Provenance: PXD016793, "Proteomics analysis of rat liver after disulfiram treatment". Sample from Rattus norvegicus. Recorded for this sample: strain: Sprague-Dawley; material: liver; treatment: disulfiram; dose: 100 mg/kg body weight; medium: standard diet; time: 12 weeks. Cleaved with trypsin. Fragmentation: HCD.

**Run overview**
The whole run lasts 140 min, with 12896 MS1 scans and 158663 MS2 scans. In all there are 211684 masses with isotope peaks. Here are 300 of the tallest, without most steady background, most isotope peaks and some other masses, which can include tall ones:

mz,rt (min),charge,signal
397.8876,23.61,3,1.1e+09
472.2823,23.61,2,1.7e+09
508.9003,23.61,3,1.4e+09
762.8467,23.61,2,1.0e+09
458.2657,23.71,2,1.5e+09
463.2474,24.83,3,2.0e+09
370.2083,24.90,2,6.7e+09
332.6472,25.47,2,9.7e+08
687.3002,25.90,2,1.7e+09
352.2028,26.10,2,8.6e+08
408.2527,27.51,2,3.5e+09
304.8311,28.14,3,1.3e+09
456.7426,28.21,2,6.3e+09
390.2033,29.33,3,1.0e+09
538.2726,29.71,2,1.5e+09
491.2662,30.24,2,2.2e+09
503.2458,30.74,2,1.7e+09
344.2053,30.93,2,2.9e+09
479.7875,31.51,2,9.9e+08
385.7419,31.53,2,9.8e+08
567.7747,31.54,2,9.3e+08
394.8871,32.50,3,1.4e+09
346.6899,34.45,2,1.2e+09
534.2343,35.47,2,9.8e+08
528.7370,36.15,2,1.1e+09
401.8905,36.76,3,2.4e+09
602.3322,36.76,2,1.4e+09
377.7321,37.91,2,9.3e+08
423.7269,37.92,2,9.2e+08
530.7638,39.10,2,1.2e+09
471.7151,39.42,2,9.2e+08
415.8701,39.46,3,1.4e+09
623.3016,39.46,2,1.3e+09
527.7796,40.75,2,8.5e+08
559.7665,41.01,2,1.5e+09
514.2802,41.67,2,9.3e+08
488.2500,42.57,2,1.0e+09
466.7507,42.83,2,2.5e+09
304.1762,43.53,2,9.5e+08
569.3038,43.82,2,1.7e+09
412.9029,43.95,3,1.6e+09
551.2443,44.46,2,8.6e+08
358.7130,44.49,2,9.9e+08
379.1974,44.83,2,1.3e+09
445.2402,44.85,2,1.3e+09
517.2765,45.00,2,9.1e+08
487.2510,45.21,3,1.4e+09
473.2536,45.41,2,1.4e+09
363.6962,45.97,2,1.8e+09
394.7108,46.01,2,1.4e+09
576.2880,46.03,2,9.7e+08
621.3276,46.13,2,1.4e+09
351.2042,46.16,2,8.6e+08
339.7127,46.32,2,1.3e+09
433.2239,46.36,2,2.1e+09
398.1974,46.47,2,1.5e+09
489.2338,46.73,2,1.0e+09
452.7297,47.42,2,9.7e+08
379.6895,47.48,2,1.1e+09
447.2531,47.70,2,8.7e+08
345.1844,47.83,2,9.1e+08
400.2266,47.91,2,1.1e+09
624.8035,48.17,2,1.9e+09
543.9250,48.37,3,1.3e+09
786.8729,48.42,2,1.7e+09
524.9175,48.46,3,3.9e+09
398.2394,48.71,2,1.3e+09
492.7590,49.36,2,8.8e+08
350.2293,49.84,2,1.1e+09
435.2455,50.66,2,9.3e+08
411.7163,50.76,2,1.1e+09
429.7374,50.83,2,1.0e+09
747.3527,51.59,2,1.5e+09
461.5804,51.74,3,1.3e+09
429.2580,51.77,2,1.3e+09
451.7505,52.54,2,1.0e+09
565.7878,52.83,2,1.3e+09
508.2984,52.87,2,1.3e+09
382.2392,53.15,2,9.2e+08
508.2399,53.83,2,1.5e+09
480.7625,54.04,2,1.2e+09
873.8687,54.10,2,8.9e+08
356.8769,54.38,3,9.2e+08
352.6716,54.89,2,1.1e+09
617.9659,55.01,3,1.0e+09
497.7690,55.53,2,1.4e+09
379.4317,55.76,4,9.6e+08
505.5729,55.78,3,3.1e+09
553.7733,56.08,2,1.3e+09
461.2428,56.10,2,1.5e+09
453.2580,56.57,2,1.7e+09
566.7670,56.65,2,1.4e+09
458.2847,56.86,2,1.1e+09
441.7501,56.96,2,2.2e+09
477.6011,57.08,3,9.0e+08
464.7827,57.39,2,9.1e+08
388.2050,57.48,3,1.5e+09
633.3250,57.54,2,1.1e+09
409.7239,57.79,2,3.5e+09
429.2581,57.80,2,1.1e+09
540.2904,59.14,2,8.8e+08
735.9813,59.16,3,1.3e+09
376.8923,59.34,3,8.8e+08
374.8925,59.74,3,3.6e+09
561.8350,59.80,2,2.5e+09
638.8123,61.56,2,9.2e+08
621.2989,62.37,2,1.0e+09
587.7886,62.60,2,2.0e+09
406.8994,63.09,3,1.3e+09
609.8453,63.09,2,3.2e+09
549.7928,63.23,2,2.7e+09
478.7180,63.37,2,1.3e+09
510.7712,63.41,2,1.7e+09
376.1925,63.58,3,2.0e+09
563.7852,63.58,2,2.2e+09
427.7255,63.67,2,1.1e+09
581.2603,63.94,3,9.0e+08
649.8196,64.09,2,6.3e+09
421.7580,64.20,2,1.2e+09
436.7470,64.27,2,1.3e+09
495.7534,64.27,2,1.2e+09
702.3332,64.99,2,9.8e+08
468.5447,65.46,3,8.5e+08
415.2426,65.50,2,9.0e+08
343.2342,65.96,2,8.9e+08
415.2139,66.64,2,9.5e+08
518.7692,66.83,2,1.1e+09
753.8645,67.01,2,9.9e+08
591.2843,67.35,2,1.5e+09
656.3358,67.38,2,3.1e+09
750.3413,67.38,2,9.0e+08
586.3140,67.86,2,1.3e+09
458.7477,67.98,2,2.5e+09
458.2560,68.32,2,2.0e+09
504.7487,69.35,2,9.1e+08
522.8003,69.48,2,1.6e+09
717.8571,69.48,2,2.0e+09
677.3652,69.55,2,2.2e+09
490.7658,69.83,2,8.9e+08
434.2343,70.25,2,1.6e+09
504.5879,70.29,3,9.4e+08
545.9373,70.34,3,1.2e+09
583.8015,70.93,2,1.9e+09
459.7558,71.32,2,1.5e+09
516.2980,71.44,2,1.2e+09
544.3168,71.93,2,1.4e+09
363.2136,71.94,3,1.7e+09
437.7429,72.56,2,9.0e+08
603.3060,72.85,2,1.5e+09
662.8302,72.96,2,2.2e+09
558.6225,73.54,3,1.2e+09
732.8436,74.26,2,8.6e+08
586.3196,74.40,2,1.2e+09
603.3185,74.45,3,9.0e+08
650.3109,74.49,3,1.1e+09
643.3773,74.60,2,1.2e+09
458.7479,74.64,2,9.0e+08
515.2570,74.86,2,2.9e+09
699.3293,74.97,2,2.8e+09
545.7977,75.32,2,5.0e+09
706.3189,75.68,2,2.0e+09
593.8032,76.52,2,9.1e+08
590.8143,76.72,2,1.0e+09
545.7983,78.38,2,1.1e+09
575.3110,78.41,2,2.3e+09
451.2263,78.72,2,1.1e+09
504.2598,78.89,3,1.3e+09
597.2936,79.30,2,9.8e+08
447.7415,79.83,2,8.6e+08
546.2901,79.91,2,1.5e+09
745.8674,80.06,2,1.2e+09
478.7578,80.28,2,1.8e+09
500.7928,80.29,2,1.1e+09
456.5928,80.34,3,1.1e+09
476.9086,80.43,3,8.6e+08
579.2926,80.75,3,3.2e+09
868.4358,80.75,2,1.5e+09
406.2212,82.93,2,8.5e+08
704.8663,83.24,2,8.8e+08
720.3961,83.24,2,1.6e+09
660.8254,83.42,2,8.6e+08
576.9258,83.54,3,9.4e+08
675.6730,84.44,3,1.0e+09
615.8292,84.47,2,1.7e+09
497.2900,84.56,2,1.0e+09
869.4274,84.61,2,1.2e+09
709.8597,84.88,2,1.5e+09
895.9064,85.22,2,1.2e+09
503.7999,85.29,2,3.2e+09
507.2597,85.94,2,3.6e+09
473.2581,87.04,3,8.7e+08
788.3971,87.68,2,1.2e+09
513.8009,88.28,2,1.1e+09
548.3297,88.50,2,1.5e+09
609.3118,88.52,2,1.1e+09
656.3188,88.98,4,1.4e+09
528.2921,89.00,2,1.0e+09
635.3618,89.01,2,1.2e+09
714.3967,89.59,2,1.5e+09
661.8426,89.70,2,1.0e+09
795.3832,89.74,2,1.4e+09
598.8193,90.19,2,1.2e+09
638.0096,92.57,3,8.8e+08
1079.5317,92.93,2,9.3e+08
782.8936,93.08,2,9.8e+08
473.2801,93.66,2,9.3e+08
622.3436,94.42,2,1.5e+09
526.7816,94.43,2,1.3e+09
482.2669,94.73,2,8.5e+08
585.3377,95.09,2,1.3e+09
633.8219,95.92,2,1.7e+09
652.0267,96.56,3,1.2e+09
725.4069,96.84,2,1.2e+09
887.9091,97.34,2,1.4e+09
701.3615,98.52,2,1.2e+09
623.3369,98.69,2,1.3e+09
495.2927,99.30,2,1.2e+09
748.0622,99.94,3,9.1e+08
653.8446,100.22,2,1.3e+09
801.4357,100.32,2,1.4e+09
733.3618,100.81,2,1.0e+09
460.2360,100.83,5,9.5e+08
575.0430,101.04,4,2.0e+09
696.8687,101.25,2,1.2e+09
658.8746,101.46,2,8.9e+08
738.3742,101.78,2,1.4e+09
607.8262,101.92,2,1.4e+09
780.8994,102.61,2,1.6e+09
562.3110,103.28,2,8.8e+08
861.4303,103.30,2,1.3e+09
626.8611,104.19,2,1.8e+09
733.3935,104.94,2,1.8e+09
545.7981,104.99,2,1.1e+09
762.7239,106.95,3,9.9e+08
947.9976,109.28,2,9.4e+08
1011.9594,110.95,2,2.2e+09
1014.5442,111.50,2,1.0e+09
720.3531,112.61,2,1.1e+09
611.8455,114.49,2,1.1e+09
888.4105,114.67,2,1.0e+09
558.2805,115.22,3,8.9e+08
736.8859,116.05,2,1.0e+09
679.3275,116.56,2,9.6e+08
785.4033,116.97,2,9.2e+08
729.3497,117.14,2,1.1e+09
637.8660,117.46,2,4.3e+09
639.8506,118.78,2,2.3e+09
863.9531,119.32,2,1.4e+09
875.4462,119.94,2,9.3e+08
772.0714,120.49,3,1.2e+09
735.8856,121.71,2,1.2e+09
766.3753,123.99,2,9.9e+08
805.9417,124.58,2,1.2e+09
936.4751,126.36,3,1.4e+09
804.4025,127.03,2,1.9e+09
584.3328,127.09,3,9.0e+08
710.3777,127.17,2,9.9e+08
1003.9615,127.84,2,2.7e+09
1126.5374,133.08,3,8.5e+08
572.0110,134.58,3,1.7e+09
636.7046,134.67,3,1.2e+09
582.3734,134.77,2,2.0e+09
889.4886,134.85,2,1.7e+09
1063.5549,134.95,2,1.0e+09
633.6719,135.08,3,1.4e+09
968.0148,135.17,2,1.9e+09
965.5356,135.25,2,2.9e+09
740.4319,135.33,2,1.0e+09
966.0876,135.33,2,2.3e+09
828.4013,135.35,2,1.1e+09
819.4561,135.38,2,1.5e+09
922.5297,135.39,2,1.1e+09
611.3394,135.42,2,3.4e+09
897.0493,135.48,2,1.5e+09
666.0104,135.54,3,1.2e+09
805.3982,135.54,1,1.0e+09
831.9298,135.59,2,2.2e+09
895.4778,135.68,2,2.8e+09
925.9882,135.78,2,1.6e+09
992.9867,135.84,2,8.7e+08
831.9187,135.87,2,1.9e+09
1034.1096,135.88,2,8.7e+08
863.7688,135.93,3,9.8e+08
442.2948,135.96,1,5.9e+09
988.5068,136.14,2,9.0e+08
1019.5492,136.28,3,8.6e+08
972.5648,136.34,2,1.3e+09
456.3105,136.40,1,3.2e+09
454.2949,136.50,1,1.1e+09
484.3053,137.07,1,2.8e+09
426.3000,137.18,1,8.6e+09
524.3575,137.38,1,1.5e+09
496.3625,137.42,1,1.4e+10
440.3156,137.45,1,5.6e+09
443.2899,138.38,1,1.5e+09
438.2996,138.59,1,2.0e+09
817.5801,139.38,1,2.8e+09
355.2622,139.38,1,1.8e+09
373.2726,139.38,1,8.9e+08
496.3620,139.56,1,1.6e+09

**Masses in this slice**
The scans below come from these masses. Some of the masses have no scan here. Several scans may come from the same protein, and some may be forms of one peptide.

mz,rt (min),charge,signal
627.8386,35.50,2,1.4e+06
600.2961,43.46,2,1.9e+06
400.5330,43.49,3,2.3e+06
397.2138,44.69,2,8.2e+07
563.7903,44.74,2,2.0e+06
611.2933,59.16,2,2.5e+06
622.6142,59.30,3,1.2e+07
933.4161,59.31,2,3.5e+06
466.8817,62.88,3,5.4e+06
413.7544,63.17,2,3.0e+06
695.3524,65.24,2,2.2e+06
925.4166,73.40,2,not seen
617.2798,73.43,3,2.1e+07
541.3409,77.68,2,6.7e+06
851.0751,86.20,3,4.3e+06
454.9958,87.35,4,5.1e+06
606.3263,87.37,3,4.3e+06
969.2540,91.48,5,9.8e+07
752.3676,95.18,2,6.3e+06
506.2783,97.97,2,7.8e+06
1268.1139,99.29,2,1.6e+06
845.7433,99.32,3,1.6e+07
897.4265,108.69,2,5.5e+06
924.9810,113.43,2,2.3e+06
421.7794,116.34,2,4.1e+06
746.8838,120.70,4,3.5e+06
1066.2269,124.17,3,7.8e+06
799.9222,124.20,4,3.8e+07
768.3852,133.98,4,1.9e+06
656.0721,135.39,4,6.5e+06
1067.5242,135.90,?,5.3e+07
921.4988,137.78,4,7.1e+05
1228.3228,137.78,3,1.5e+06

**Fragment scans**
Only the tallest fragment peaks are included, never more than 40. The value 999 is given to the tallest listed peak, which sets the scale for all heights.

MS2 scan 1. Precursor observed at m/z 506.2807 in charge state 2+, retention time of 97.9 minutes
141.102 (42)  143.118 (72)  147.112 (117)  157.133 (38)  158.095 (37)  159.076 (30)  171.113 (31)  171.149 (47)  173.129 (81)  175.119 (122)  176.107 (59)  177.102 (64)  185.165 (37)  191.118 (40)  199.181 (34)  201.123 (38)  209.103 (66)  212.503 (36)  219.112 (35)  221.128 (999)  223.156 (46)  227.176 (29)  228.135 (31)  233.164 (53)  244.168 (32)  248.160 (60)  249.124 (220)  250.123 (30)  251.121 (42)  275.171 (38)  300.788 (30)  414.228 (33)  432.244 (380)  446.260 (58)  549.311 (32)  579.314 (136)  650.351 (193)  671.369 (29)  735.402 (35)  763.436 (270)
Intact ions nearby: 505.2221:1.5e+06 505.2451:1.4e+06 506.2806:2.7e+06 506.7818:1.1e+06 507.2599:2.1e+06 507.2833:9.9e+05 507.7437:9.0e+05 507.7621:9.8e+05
Candidates, best first:
#1 TFLAFPSTK | firm
Interpreted peaks: 147.112 y1, 191.118 internal AF-CO, 219.112 internal AF, 221.128 a2, 248.160 y2, 249.124 b2, 432.244 y4, 579.314 y5, 650.351 y6, 763.436 y7

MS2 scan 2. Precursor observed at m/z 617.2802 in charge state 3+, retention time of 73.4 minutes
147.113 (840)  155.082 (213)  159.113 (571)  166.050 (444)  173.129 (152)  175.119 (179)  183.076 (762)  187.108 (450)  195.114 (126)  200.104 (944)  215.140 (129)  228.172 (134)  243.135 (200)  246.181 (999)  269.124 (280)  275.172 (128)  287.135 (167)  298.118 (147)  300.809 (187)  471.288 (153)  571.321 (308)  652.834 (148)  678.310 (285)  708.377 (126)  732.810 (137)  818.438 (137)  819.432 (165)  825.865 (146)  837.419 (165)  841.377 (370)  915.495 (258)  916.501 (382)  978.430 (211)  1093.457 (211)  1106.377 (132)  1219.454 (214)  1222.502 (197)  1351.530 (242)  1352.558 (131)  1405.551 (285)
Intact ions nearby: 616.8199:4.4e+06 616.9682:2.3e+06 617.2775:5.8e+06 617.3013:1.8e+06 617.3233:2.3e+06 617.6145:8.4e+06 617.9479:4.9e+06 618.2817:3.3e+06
Candidates, best first:
#1 AQSVLEEDHYGMEDVK | firm
Interpreted peaks: 147.113 y1, 159.113 internal SV-CO, 183.076 b2-NH3, 187.108 internal SV, 200.104 b2, 215.140 internal LE-CO, 228.172 y2-H2O, 243.135 internal LE, 246.181 y2, 269.124 b3-H2O, 287.135 b3, 678.310 y6, 732.810 y12^2+, 825.865 y14^2+, 841.377 y7, 978.430 y8, 1093.457 y9, 1222.502 y10, 1351.530 y11

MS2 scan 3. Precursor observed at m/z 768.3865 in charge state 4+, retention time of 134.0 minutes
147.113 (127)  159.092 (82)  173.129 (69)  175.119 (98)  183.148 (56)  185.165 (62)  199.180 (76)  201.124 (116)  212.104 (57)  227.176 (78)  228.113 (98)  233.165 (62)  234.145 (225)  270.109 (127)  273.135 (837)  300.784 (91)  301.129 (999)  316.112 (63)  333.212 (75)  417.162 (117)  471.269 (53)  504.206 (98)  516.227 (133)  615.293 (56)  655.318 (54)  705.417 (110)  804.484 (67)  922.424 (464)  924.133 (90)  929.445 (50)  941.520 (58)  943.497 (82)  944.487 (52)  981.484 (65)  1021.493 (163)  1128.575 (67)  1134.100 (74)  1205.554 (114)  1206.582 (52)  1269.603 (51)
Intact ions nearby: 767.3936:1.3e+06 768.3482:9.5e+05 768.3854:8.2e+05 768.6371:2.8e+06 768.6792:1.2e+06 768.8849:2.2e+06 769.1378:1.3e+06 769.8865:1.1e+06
Candidates, best first:
#1 HYPGDFSPEMHASLDKFLGHVTSALVSK | good
Interpreted peaks: 147.113 y1, 173.129 internal SL-CO, 201.124 internal SL, 234.145 y2, 270.109 internal PGD, 273.135 a2, 301.129 b2, 333.212 y3, 471.269 y9^2+, 504.206 internal PGDFS, 705.417 y7, 804.484 y8, 924.133 y26^3+, 1134.100 y21^2+

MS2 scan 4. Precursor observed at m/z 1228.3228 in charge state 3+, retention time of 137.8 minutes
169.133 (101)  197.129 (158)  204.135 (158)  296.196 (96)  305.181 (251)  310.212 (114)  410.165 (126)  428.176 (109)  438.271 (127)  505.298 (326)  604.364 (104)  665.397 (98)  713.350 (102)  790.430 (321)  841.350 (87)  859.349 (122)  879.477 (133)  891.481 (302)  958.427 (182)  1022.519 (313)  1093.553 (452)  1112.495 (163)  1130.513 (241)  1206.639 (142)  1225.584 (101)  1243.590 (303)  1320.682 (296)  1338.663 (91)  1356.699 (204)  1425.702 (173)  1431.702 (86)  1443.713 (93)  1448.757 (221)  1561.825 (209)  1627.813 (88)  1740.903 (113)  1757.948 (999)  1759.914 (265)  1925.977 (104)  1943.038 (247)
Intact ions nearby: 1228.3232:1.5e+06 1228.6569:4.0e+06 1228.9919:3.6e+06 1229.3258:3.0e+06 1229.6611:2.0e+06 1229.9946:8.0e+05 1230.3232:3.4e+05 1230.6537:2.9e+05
Candidates, best first:
#1 DGPSAGC(cam)TIVTALLSLALGQPVLQNLAMTGEVSLTGK | firm
Interpreted peaks: 169.133 internal PV-CO, 197.129 internal PV, 204.135 y2, 305.181 y3, 310.212 internal PVL, 410.165 b5-H2O, 428.176 b5, 438.271 internal QPVL, 505.298 y5, 604.364 y6, 665.397 internal PVLQNL, 790.430 y8, 841.350 b9-H2O, 879.477 y17^2+, 891.481 y9, 958.427 b10, 1022.519 y10, 1093.553 y11, 1112.495 b12-H2O, 1130.513 b12, 1206.639 y12, 1225.584 b13-H2O, 1243.590 b13, 1320.682 y13, 1338.663 b14-H2O, 1425.702 b15-H2O, 1431.702 y14-NH3, 1443.713 b15, 1561.825 y15, 1740.903 b18, 1757.948 y17, 1925.977 b20, 1943.038 y19

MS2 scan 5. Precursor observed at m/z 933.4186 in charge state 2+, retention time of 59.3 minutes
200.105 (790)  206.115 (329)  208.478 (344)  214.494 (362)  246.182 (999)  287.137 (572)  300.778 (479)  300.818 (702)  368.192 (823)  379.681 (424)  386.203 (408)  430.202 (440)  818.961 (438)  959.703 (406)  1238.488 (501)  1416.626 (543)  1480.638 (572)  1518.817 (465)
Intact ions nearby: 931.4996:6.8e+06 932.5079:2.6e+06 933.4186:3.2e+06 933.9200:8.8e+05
Against scan 2, the neutral mass is about 16.00 Da heavier. The peaks in common include scan 2's b2, b3 and y2. Moved by the same mass: that scan's y10 to 1238.488.
Candidates, best first:
#1 AQSVLEEDHYGM(ox)EDVK | good
Interpreted peaks: 200.105 b2, 246.182 y2, 287.137 b3, 368.192 b4-H2O, 386.203 b4, 1238.488 y10, 1416.626 y12-CH4SO, 1480.638 y12

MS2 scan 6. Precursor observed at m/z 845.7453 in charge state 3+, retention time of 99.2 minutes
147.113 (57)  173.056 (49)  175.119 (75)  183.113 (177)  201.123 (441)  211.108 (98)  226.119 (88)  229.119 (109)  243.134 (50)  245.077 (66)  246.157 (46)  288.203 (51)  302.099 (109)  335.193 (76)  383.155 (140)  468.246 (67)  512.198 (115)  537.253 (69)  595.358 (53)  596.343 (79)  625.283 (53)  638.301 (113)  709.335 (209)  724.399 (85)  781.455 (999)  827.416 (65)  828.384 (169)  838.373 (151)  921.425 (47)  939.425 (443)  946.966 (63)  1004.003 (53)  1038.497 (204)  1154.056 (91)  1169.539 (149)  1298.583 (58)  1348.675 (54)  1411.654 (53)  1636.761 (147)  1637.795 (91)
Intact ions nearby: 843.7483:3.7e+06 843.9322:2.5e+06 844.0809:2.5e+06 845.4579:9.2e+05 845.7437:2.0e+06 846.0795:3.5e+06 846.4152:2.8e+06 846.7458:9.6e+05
Candidates, best first:
#1 EVGDELGAKPQLEMVTEATSDTSK | firm
Interpreted peaks: 147.113 y1, 173.056 internal GD, 201.123 a2, 211.108 b2-H2O, 226.119 internal PQ, 229.119 b2, 243.134 internal EL, 245.077 internal DE, 302.099 internal GDE, 335.193 y3, 383.155 b4-H2O, 468.246 internal PQLE, 512.198 b5-H2O, 537.253 y5, 625.283 b6-H2O, 638.301 y6, 709.335 y7, 838.373 y8, 921.425 y9-H2O, 939.425 y9, 946.966 y18^2+, 1038.497 y10, 1154.056 y22^2+, 1169.539 y11, 1298.583 y12, 1348.675 b13-H2O, 1411.654 y13, 1636.761 y15

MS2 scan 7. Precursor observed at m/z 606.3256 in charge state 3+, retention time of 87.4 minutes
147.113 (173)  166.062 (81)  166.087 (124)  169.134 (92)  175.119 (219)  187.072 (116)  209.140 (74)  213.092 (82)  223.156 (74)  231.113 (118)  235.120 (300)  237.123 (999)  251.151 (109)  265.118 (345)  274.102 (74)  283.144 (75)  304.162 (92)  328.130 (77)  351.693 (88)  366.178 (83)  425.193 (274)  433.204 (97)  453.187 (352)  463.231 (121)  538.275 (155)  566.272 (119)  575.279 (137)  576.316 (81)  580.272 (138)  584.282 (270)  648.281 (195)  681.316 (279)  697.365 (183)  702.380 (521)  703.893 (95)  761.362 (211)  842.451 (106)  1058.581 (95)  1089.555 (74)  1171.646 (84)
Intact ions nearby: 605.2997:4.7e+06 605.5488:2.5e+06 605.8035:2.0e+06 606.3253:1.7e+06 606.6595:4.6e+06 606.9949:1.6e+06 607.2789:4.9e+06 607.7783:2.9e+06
Candidates, best first:
#1 TYFPHLDLKPGSSQVK | good
Interpreted peaks: 147.113 y1, 237.123 a2, 265.118 b2, 351.693 y7^2+, 366.178 internal HLD, 463.231 internal PHLD, 576.316 internal PHLDL, 702.380 y7, 1058.581 y10

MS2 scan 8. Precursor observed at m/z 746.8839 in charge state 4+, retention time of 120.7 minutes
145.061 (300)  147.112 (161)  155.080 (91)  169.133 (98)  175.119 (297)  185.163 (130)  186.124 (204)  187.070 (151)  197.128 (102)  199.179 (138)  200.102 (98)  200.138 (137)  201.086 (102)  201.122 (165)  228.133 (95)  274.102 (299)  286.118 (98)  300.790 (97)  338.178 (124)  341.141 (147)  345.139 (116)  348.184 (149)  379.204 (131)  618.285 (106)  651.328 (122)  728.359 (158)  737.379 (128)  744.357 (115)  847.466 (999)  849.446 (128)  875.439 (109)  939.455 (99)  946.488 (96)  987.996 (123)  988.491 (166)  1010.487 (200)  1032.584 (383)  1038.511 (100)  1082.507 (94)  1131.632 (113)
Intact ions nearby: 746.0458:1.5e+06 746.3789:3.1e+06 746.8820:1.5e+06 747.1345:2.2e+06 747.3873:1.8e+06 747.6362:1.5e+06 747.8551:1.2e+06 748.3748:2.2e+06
Candidates, best first:
#1 SGEAQTVHVTPENLQDFVGKPVFTVER | good
Interpreted peaks: 145.061 b2, 169.133 internal PV-CO, 175.119 y1, 186.124 internal GK, 187.070 internal GE, 197.128 internal PV, 200.102 internal AQ, 200.138 internal NL-CO, 201.086 internal EA, 201.122 internal TV, 228.133 internal NL, 274.102 b3, 345.139 b4, 847.466 y7, 1010.487 b10, 1032.584 y9, 1131.632 y10

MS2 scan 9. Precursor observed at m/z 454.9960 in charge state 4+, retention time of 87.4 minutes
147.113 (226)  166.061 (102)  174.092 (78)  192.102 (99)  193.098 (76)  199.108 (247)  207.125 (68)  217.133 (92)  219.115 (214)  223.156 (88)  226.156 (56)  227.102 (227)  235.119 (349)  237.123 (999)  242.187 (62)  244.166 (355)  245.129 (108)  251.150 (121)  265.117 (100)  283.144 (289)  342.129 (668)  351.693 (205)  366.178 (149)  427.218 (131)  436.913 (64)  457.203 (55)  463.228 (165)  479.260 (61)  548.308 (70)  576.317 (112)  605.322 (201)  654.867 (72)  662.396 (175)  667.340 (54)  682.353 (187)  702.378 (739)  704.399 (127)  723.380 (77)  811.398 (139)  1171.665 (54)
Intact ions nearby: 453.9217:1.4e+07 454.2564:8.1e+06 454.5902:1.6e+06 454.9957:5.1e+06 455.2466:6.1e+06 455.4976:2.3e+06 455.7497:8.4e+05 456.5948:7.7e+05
The same neutral mass as scan 7, at another charge and at about the same time. Shared peaks include scan 7's b2, y1, y7 and y7^2+.
Candidates, best first:
#1 TYFPHLDLKPGSSQVK | good
Interpreted peaks: 147.113 y1, 237.123 a2, 265.117 b2, 351.693 y7^2+, 366.178 internal HLD, 436.913 y12^3+, 457.203 internal PGSSQ, 463.228 internal PHLD, 479.260 internal HLDL, 548.308 y5, 576.317 internal PHLDL, 605.322 y6, 654.867 y12^2+, 702.378 y7, 1171.665 y11

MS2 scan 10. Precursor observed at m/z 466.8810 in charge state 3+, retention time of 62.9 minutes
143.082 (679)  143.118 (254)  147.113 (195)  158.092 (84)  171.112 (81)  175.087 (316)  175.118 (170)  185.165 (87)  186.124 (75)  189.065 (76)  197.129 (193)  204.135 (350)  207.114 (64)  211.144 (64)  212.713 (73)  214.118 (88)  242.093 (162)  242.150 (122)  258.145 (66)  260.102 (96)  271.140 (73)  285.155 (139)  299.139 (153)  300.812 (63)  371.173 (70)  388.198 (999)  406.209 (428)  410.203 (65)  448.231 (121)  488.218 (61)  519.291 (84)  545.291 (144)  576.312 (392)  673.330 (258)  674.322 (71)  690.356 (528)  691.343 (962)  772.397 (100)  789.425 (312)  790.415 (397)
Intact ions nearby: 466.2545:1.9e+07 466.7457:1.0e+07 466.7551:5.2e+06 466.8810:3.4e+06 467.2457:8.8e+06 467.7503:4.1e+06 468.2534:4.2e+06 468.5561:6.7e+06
Candidates, best first:
#1 YYDFQHPDVSK | good
Interpreted peaks: 147.113 y1, 299.139 a2, 448.231 y4, 545.291 y5

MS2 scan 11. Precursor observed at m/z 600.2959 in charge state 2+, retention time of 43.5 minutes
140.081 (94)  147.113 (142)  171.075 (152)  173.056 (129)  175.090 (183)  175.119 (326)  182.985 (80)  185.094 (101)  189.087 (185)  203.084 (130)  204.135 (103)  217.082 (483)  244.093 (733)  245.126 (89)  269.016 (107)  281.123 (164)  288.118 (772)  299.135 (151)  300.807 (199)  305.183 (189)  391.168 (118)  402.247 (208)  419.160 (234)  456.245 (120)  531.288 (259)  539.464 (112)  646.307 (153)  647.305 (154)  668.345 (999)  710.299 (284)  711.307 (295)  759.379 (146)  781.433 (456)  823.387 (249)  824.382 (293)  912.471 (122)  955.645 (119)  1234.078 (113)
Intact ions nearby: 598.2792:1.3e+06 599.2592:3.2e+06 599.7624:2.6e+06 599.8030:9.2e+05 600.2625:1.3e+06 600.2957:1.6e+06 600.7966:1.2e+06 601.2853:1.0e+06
Candidates, best first:
#1 ESAMLGAHLDR | good
Interpreted peaks: 175.119 y1, 189.087 a2, 217.082 b2, 288.118 b3, 419.160 b4, 668.345 y6, 781.433 y7, 912.471 y8
Probable second peptide in the scan: GDAMIM(ox)EETGK, 2+, precursor 599.26. Ions: 147.113 y1, 173.056 b2, 204.135 y2, 244.093 b3, 305.183 y3, 710.299 y6, 823.387 y7

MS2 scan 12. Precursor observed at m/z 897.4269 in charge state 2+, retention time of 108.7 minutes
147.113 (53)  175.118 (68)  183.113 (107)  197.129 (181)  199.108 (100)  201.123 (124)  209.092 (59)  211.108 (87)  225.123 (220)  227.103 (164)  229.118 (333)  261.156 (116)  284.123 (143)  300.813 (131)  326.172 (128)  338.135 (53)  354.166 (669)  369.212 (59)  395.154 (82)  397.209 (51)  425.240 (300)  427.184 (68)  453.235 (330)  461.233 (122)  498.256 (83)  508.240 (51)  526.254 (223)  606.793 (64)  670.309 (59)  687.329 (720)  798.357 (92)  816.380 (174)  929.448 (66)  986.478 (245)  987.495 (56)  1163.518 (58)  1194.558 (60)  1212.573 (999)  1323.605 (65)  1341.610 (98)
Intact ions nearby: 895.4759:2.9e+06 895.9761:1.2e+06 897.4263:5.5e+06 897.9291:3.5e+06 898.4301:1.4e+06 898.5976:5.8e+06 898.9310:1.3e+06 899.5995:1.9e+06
Candidates, best first:
#1 (pyro)-QLEVEPEGLEPEAENK | firm
Interpreted peaks: 147.113 y1, 197.129 a2, 199.108 internal EP-CO, 201.123 internal EV-CO, 209.092 internal EP-H2O, 211.108 internal EV-H2O, 225.123 b2, 227.103 internal EP, 229.118 internal EV, 261.156 y2, 284.123 internal PEG, 326.172 a3, 354.166 b3, 397.209 internal PEGL, 425.240 a4, 427.184 internal EPEA, 453.235 b4, 461.233 y4, 526.254 internal PEGLE, 606.793 y11^2+, 670.309 y6-NH3, 687.329 y6, 798.357 y7-H2O, 816.380 y7, 929.448 y8, 986.478 y9, 1194.558 y11-H2O, 1212.573 y11, 1323.605 y12-H2O, 1341.610 y12

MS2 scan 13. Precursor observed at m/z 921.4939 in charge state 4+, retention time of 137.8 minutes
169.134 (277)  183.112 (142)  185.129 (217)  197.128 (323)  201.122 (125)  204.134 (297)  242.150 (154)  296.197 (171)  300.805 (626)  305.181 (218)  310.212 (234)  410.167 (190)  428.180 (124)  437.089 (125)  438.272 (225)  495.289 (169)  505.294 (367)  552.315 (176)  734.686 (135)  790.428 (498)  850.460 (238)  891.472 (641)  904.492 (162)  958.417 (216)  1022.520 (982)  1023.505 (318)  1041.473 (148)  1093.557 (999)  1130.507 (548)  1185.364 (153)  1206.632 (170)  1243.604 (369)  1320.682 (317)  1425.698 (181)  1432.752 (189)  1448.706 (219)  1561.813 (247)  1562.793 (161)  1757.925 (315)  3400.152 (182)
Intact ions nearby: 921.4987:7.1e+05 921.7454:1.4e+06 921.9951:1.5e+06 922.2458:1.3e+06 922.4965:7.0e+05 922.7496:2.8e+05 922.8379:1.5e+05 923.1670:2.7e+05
Same neutral mass as scan 4, at another charge and at about the same time. Shared peaks include that scan's y8, y9, y10, y11, y12, y13, y15 and y17.
Candidates, best first:
#1 DGPSAGC(cam)TIVTALLSLALGQPVLQNLAMTGEVSLTGK | good
Interpreted peaks: 169.134 internal PV-CO, 185.129 internal AL, 197.128 internal PV, 201.122 y4-NH3^2+, 204.134 y2, 242.150 internal LQ, 305.181 y3, 310.212 internal PVL, 410.167 b5-H2O, 428.180 b5, 438.272 internal QPVL, 505.294 y5, 552.315 internal PVLQN, 790.428 y8, 891.472 y9, 958.417 b10, 1022.520 y10, 1041.473 b11-H2O, 1093.557 y11, 1130.507 b12, 1206.632 y12, 1243.604 b13, 1320.682 y13, 1425.698 b15-H2O, 1561.813 y15, 1757.925 y17

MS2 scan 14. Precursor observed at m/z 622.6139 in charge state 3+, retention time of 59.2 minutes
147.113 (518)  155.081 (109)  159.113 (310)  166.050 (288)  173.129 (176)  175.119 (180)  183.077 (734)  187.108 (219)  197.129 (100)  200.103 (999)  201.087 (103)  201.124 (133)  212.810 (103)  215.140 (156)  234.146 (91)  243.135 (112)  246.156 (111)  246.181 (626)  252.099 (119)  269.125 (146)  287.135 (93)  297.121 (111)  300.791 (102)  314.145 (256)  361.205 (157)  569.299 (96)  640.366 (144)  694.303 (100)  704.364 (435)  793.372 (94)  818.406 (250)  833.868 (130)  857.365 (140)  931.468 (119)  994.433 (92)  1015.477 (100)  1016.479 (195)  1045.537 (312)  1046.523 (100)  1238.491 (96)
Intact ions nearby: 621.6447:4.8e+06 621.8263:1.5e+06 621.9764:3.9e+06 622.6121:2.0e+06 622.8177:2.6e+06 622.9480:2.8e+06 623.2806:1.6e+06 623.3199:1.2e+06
The same neutral mass as scan 5, at another charge and at about the same time. Shared peaks include scan 5's b2, b3, y2 and y10.
Candidates, best first:
#1 AQSVLEEDHYGM(ox)EDVK | firm
Interpreted peaks: 147.113 y1, 159.113 internal SV-CO, 183.077 b2-NH3, 187.108 internal SV, 200.103 b2, 215.140 internal LE-CO, 243.135 internal LE, 246.181 y2, 269.125 b3-H2O, 287.135 b3, 361.205 y3, 694.303 y6, 793.372 y7-CH4SO, 833.868 y14^2+, 857.365 y7, 994.433 y8, 1238.491 y10

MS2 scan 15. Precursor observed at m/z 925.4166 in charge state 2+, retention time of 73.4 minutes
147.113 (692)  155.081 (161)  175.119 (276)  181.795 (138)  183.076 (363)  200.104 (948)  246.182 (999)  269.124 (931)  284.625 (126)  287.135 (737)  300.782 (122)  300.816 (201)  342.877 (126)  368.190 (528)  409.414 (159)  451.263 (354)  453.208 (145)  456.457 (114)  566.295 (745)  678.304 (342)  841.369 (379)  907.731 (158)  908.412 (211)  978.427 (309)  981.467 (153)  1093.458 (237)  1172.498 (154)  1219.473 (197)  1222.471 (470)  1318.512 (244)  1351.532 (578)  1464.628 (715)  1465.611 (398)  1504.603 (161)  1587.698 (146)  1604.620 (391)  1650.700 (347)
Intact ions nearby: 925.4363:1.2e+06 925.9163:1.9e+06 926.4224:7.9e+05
The same neutral mass as scan 2, at another charge and at about the same time. Recurring here: that scan's b3, y1, y2, y6, y7, y8, y9 and y11.
Candidates, best first:
#1 AQSVLEEDHYGMEDVK | firm
Interpreted peaks: 147.113 y1, 183.076 b2-NH3, 200.104 b2, 246.182 y2, 269.124 b3-H2O, 287.135 b3, 368.190 b4-H2O, 678.304 y6, 841.369 y7, 978.427 y8, 1093.458 y9, 1351.532 y11, 1464.628 y12, 1650.700 y14

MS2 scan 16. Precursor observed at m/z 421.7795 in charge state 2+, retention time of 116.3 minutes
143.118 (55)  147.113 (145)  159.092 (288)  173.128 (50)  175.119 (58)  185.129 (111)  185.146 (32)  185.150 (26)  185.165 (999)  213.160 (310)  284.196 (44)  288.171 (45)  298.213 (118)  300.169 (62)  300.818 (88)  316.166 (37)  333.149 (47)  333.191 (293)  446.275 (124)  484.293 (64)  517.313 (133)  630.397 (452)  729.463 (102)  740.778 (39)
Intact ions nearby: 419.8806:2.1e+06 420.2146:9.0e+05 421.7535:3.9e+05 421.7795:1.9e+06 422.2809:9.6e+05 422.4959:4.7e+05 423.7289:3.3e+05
Candidates, best first:
#1 LVLALWK | firm
Interpreted peaks: 147.113 y1, 159.092 imm. W, 185.129 internal LA, 185.165 a2, 213.160 b2, 284.196 internal VLA, 298.213 internal LAL, 300.169 internal LW, 316.166 y2-NH3, 333.191 y2, 446.275 y3, 484.293 internal LALW, 517.313 y4, 630.397 y5, 729.463 y6

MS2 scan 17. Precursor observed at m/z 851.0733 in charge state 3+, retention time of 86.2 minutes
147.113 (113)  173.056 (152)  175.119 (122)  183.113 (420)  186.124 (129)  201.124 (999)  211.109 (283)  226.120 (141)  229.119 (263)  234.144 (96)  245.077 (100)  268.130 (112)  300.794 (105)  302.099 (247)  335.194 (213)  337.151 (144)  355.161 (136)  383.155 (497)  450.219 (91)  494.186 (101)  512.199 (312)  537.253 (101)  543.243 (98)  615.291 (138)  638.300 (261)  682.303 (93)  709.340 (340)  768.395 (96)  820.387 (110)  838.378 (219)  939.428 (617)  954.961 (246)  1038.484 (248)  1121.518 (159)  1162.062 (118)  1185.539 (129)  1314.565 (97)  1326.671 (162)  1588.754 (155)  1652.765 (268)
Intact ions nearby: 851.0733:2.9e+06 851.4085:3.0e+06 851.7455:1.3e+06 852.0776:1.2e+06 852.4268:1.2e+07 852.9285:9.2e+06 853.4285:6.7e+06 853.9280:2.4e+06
Compared with scan 6, this peptide measures about 15.98 Da heavier. Recurring here: scan 6's y1, y3, y5, y6, y7, y8, y9 and y10. Shifted by that mass, divided by the ion's charge: that scan's y11 to 1185.539, y12 to 1314.565, y15 to 1652.765, y18^2+ to 954.961, y22^2+ to 1162.062.
Candidates, best first:
#1 EVGDELGAKPQLEM(ox)VTEATSDTSK | firm
Interpreted peaks: 147.113 y1, 173.056 internal GD, 201.124 a2, 211.109 b2-H2O, 226.120 internal PQ, 229.119 b2, 234.144 y2, 245.077 internal DE, 268.130 b3-H2O, 302.099 internal GDE, 335.194 y3, 383.155 b4-H2O, 450.219 y4, 512.199 b5-H2O, 537.253 y5, 638.300 y6, 682.303 b7-H2O, 709.340 y7, 838.378 y8, 939.428 y9, 954.961 y18^2+, 1038.484 y10, 1162.062 y22^2+, 1185.539 y11, 1314.565 y12, 1652.765 y15

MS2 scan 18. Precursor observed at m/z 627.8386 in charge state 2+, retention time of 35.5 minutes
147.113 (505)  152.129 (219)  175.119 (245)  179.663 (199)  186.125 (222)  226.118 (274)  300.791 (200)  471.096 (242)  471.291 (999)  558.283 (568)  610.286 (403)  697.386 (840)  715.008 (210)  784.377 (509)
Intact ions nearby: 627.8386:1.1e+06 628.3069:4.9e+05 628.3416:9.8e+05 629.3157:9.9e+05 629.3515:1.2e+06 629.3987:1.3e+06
Candidates, best first:
#1 KGSAVDPEPQVK | good
Interpreted peaks: 147.113 y1, 186.125 b2, 226.118 internal PQ, 471.291 y4, 558.283 b6, 697.386 y6, 784.377 b8

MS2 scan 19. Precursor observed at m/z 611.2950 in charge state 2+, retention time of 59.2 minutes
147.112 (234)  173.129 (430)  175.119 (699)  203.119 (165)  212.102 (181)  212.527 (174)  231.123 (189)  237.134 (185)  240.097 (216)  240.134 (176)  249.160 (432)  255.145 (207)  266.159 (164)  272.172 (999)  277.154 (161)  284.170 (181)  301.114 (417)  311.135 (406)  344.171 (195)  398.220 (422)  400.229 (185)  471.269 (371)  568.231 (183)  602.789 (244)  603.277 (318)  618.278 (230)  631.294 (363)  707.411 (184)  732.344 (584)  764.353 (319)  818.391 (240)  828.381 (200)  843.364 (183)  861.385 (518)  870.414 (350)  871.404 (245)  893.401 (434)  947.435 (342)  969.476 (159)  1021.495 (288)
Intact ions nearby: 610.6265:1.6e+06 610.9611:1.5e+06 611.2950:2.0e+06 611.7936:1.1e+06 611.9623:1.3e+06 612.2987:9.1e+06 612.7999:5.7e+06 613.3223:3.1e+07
Candidates, best first: not identified

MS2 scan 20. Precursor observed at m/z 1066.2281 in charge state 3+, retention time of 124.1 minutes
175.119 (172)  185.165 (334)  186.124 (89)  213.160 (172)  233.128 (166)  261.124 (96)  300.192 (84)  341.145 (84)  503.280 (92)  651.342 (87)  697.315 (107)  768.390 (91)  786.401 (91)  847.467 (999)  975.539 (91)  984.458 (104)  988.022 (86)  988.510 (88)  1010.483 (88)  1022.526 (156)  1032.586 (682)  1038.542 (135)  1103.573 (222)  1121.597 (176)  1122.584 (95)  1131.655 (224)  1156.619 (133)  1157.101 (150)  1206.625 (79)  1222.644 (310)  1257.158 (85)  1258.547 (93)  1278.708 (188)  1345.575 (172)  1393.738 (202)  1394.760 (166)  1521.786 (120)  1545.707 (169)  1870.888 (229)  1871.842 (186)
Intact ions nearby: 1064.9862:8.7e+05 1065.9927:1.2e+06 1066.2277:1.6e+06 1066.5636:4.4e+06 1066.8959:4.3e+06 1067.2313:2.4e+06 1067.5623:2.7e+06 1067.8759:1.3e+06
Against scan 8, the neutral mass is about 212.16 Da heavier. Recurring here: scan 8's y1, y7, y9 and y10. Moved by the same mass: scan 8's b10 to 1222.644 (b12 here).
Candidates, best first:
#1 IVSGEAQTVHVTPENLQDFVGKPVFTVER | firm
Interpreted peaks: 175.119 y1, 185.165 a2, 186.124 internal GK, 213.160 b2, 300.192 b3, 341.145 internal PEN, 651.342 y5, 697.315 internal PENLQD, 768.390 b8-H2O, 786.401 b8, 847.467 y7, 988.022 y17^2+, 1022.526 b10, 1032.586 y9, 1038.542 y18^2+, 1103.573 b11-H2O, 1121.597 b11, 1131.655 y10, 1156.619 y20^2+, 1222.644 b12, 1278.708 y11, 1393.738 y12

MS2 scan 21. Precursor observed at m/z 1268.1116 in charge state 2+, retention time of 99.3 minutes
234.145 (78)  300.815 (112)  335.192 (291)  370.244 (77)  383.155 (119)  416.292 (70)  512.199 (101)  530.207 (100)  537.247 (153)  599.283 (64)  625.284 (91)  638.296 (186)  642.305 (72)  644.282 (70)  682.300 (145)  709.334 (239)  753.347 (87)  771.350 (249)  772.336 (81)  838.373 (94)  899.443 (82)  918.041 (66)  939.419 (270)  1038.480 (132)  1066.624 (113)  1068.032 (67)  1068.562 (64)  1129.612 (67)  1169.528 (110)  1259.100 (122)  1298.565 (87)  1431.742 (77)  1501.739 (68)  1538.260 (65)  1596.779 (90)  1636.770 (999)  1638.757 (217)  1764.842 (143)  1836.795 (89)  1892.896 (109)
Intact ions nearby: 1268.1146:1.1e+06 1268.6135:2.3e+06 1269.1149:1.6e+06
The same neutral mass as scan 6, at another charge and at about the same time. Recurring here: scan 6's y6, y7, y8, y9, y10, y11, y12 and y15.
Candidates, best first:
#1 EVGDELGAKPQLEMVTEATSDTSK | firm
Interpreted peaks: 234.145 y2, 335.192 y3, 370.244 internal LGAK, 383.155 b4-H2O, 512.199 b5-H2O, 530.207 b5, 537.247 y5, 599.283 internal PQLEM, 625.284 b6-H2O, 638.296 y6, 682.300 b7-H2O, 709.334 y7, 753.347 b8-H2O, 771.350 b8, 838.373 y8, 899.443 b9, 939.419 y9, 1038.480 y10, 1068.032 y20^2+, 1169.528 y11, 1259.100 precursor-H2O^2+, 1298.565 y12, 1596.779 b15, 1636.770 y15, 1764.842 y16, 1892.896 y18

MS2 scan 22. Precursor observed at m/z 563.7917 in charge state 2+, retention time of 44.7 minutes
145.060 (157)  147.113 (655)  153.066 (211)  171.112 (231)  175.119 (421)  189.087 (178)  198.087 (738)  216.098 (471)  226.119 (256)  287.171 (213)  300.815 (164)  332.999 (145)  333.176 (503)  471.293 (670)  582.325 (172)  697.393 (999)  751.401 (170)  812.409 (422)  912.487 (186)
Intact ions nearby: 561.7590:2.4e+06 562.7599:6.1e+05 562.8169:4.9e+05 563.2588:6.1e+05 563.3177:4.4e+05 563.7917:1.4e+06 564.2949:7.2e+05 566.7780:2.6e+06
Compared with scan 18, the neutral mass is about 128.09 Da lighter. The peaks in common include scan 18's y1, y4 and y6.
Candidates, best first:
#1 GSAVDPEPQVK | firm
Interpreted peaks: 145.060 b2, 147.113 y1, 171.112 internal AV, 198.087 b3-H2O, 216.098 b3, 226.119 internal PQ, 471.293 y4, 582.325 y5-H2O, 697.393 y6, 812.409 y7

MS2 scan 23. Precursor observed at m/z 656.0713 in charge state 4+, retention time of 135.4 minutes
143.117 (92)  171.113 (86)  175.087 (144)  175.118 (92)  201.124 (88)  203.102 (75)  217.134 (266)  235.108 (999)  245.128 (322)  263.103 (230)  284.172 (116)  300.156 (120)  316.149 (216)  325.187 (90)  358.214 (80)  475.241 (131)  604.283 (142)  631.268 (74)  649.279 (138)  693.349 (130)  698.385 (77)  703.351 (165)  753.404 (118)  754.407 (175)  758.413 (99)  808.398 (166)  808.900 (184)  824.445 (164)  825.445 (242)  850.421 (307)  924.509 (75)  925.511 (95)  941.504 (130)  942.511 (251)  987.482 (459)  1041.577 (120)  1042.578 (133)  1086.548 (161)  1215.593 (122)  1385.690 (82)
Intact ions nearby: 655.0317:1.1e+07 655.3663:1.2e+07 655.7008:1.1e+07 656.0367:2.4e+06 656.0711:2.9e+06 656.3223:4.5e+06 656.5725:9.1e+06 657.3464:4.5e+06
Candidates, best first:
#1 DFSDLAPFITEGLEVHFVEHYR | firm
Interpreted peaks: 143.117 internal GL-CO, 171.113 internal GL, 175.118 y1, 217.134 internal PF-CO, 235.108 a2, 245.128 internal PF, 263.103 b2, 300.156 internal DLA, 316.149 internal SDL, 358.214 internal PFI, 475.241 y3, 604.283 y4, 631.268 b6-H2O, 649.279 b6, 693.349 y11^2+, 703.351 y5, 808.398 y13^2+, 808.900 y13^2+ 13C, 850.421 y6, 987.482 y7, 1086.548 y8, 1215.593 y9, 1385.690 y11
Probable second peptide in the scan: IPNIFAIGDVVAGPMLAHK, 3+, precursor 655.03. Ions: 284.172 y2, 325.187 b3, 753.404 y7, 824.445 y8, 941.504 b9

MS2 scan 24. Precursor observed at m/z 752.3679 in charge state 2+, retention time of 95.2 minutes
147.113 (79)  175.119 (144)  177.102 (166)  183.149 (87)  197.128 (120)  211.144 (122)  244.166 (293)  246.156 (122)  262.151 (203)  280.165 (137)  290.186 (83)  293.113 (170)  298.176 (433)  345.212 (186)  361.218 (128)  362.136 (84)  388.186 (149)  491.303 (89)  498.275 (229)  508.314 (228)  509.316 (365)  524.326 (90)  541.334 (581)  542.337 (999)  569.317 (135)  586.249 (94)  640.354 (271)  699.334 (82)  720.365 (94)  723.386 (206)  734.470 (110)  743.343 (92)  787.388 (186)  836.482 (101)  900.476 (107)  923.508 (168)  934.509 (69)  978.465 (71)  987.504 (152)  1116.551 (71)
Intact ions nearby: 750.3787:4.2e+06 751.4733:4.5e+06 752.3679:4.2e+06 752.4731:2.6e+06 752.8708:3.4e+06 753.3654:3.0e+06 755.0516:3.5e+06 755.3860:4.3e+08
Candidates, best first:
#1 (pyro)-QLYESLM(ox)AAHVSR | firm
Interpreted peaks: 175.119 y1, 197.128 a2, 262.151 y2, 361.218 y3, 388.186 b3, 498.275 y4, 569.317 y5, 586.249 b5-H2O, 640.354 y6, 699.334 b6-H2O, 720.365 precursor-CH4SO^2+, 723.386 y7-CH4SO, 787.388 y7, 900.476 y8, 923.508 y9-CH4SO, 987.504 y9, 1116.551 y10

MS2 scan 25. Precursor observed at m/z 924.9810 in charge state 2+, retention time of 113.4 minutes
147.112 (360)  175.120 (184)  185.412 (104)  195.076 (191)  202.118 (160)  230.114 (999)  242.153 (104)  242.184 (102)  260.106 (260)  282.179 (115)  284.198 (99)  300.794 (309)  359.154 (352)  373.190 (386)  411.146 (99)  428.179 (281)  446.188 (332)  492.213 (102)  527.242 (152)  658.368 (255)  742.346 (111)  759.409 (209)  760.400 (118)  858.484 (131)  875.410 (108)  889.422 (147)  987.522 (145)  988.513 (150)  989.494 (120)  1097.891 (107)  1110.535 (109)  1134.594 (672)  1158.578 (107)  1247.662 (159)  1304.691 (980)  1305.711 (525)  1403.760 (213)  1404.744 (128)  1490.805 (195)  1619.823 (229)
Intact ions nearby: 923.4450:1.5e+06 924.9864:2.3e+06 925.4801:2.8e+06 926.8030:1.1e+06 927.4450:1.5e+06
Candidates, best first:
#1 TQESVGIFEVTHQFVK | firm
Interpreted peaks: 147.112 y1, 202.118 a2, 230.114 b2, 359.154 b3, 428.179 b4-H2O, 446.188 b4, 527.242 b5-H2O, 658.368 y5, 759.409 y6, 858.484 y7, 987.522 y8, 1134.594 y9, 1247.662 y10, 1304.691 y11, 1403.760 y12, 1490.805 y13, 1619.823 y14

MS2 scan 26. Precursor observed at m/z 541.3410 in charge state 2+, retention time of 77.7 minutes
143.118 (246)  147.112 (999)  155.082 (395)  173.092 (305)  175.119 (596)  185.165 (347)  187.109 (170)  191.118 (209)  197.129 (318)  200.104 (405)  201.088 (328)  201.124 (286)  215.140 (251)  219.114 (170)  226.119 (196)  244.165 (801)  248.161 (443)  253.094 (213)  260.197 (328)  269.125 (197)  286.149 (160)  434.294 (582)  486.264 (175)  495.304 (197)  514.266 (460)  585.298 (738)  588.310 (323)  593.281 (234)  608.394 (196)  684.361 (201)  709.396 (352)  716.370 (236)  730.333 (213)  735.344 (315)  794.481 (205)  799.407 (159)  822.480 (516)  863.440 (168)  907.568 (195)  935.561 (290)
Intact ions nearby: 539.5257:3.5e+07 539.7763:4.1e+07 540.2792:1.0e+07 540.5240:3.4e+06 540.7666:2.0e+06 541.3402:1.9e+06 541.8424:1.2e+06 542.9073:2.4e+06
Candidates, best first:
#1 VDIRPQLLK | tentative
Interpreted peaks: 147.112 y1, 187.109 a2, 260.197 y2, 434.294 y7^2+, 495.304 internal IRPQ, 709.396 b6, 794.481 a7, 822.480 b7, 907.568 a8, 935.561 b8

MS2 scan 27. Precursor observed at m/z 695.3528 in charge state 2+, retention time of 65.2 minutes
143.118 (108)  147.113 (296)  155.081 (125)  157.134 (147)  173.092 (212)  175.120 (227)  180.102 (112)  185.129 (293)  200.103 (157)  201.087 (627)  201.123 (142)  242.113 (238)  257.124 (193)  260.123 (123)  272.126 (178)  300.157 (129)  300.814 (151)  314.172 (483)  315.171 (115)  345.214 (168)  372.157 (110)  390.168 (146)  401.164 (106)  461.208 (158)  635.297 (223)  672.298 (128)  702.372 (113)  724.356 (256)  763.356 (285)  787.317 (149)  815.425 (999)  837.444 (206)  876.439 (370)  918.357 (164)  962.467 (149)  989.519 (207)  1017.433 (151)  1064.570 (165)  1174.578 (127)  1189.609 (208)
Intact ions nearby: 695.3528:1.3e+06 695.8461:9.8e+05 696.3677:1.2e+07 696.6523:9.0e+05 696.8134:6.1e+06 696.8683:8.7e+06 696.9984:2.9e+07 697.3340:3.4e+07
Candidates, best first:
#1 AEAELLQTETER | good
Interpreted peaks: 173.092 a2, 175.120 y1, 201.087 b2, 272.126 b3, 314.172 internal AEL, 401.164 b4, 635.297 y5, 763.356 y6, 876.439 y7, 989.519 y8, 1189.609 y10

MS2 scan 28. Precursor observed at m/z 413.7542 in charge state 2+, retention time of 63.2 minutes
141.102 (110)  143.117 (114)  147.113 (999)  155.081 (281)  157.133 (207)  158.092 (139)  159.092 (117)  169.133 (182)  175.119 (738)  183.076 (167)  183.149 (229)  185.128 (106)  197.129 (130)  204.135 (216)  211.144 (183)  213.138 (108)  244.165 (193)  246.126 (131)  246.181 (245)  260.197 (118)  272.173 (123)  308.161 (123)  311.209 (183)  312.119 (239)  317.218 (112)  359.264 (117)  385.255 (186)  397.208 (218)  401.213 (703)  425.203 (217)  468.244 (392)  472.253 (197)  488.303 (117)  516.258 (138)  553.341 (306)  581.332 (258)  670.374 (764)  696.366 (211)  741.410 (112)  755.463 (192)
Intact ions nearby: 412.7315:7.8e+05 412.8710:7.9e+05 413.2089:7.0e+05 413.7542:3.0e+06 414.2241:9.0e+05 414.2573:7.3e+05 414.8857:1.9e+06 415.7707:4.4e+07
Candidates, best first:
#1 ALT(-h2o)AEIVK | good
Interpreted peaks: 147.113 y1, 157.133 a2, 185.128 b2, 246.181 y2, 359.264 y3, 397.208 internal LT(-h2o)AE, 468.244 b5, 488.303 y4, 581.332 b6, 755.463 y7

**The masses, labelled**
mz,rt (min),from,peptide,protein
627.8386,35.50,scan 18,KGSAVDPEPQVK,Hp1bp3
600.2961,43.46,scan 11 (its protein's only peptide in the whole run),ESAMLGAHLDR,Tmem74 (rests on one peptide)
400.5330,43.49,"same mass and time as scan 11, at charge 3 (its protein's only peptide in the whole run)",ESAMLGAHLDR,Tmem74 (rests on one peptide)
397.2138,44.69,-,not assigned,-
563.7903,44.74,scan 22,GSAVDPEPQVK,Hp1bp3
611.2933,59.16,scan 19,not assigned,-
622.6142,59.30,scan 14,AQSVLEEDHYGM(ox)EDVK,Lonp1
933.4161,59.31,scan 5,AQSVLEEDHYGM(ox)EDVK,Lonp1
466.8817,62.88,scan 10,YYDFQHPDVSK,Oas1i
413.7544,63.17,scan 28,ALT(-h2o)AEIVK,Lonp1
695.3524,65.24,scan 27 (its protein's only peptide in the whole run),AEAELLQTETER,Sdr16c6 (rests on one peptide)
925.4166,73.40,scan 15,AQSVLEEDHYGMEDVK,Lonp1
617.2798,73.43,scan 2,AQSVLEEDHYGMEDVK,Lonp1
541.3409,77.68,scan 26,VDIRPQLLK (uncertain),"Hp1bp3, if the peptide is right"
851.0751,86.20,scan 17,EVGDELGAKPQLEM(ox)VTEATSDTSK,Lonp1
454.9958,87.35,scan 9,TYFPHLDLKPGSSQVK,Hbq1b
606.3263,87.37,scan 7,TYFPHLDLKPGSSQVK,Hbq1b
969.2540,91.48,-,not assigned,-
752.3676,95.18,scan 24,(pyro)-QLYESLM(ox)AAHVSR,Mix23
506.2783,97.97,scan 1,TFLAFPSTK,Hbq1b
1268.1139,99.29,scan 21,EVGDELGAKPQLEMVTEATSDTSK,Lonp1
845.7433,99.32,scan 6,EVGDELGAKPQLEMVTEATSDTSK,Lonp1
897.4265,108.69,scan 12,(pyro)-QLEVEPEGLEPEAENK,Lonp1
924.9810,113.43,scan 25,TQESVGIFEVTHQFVK,Czib
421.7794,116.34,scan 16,LVLALWK,Hbq1b
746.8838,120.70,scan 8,SGEAQTVHVTPENLQDFVGKPVFTVER,Lonp1
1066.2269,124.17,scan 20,IVSGEAQTVHVTPENLQDFVGKPVFTVER,Lonp1
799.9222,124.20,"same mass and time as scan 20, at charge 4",IVSGEAQTVHVTPENLQDFVGKPVFTVER,Lonp1
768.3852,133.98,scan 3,HYPGDFSPEMHASLDKFLGHVTSALVSK,Hbq1b
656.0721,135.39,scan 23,DFSDLAPFITEGLEVHFVEHYR,Lonp1
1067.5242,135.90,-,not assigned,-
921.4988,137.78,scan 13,DGPSAGC(cam)TIVTALLSLALGQPVLQNLAMTGEVSLTGK,Lonp1
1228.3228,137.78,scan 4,DGPSAGC(cam)TIVTALLSLALGQPVLQNLAMTGEVSLTGK,Lonp1

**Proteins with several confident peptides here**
- Scans 1, 3, 7, 9 and 16: 4 peptides of Globin d1 (Hbq1b, A0A1K0GGD5). These scans cover residues 71-77, 94-118 and 174-201 of its 203 residues.
- Scans 2, 4, 5, 6, 8, 12, 13, 14, 15, 17, 20, 21, 23 and 28: 8 peptides of Lon protease homolog, mitochondrial (Lonp1, Q924S5). These scans cover residues 207-222, 235-258, 281-288, 473-488, 717-745, 842-878 and 909-930 of its 950 residues.
- Scans 18 and 22: 2 peptides of Heterochromatin protein 1-binding protein 3 (Hp1bp3, Q6P747). These scans cover residues 245-256 of its 553 residues. Scan 26 may belong here too.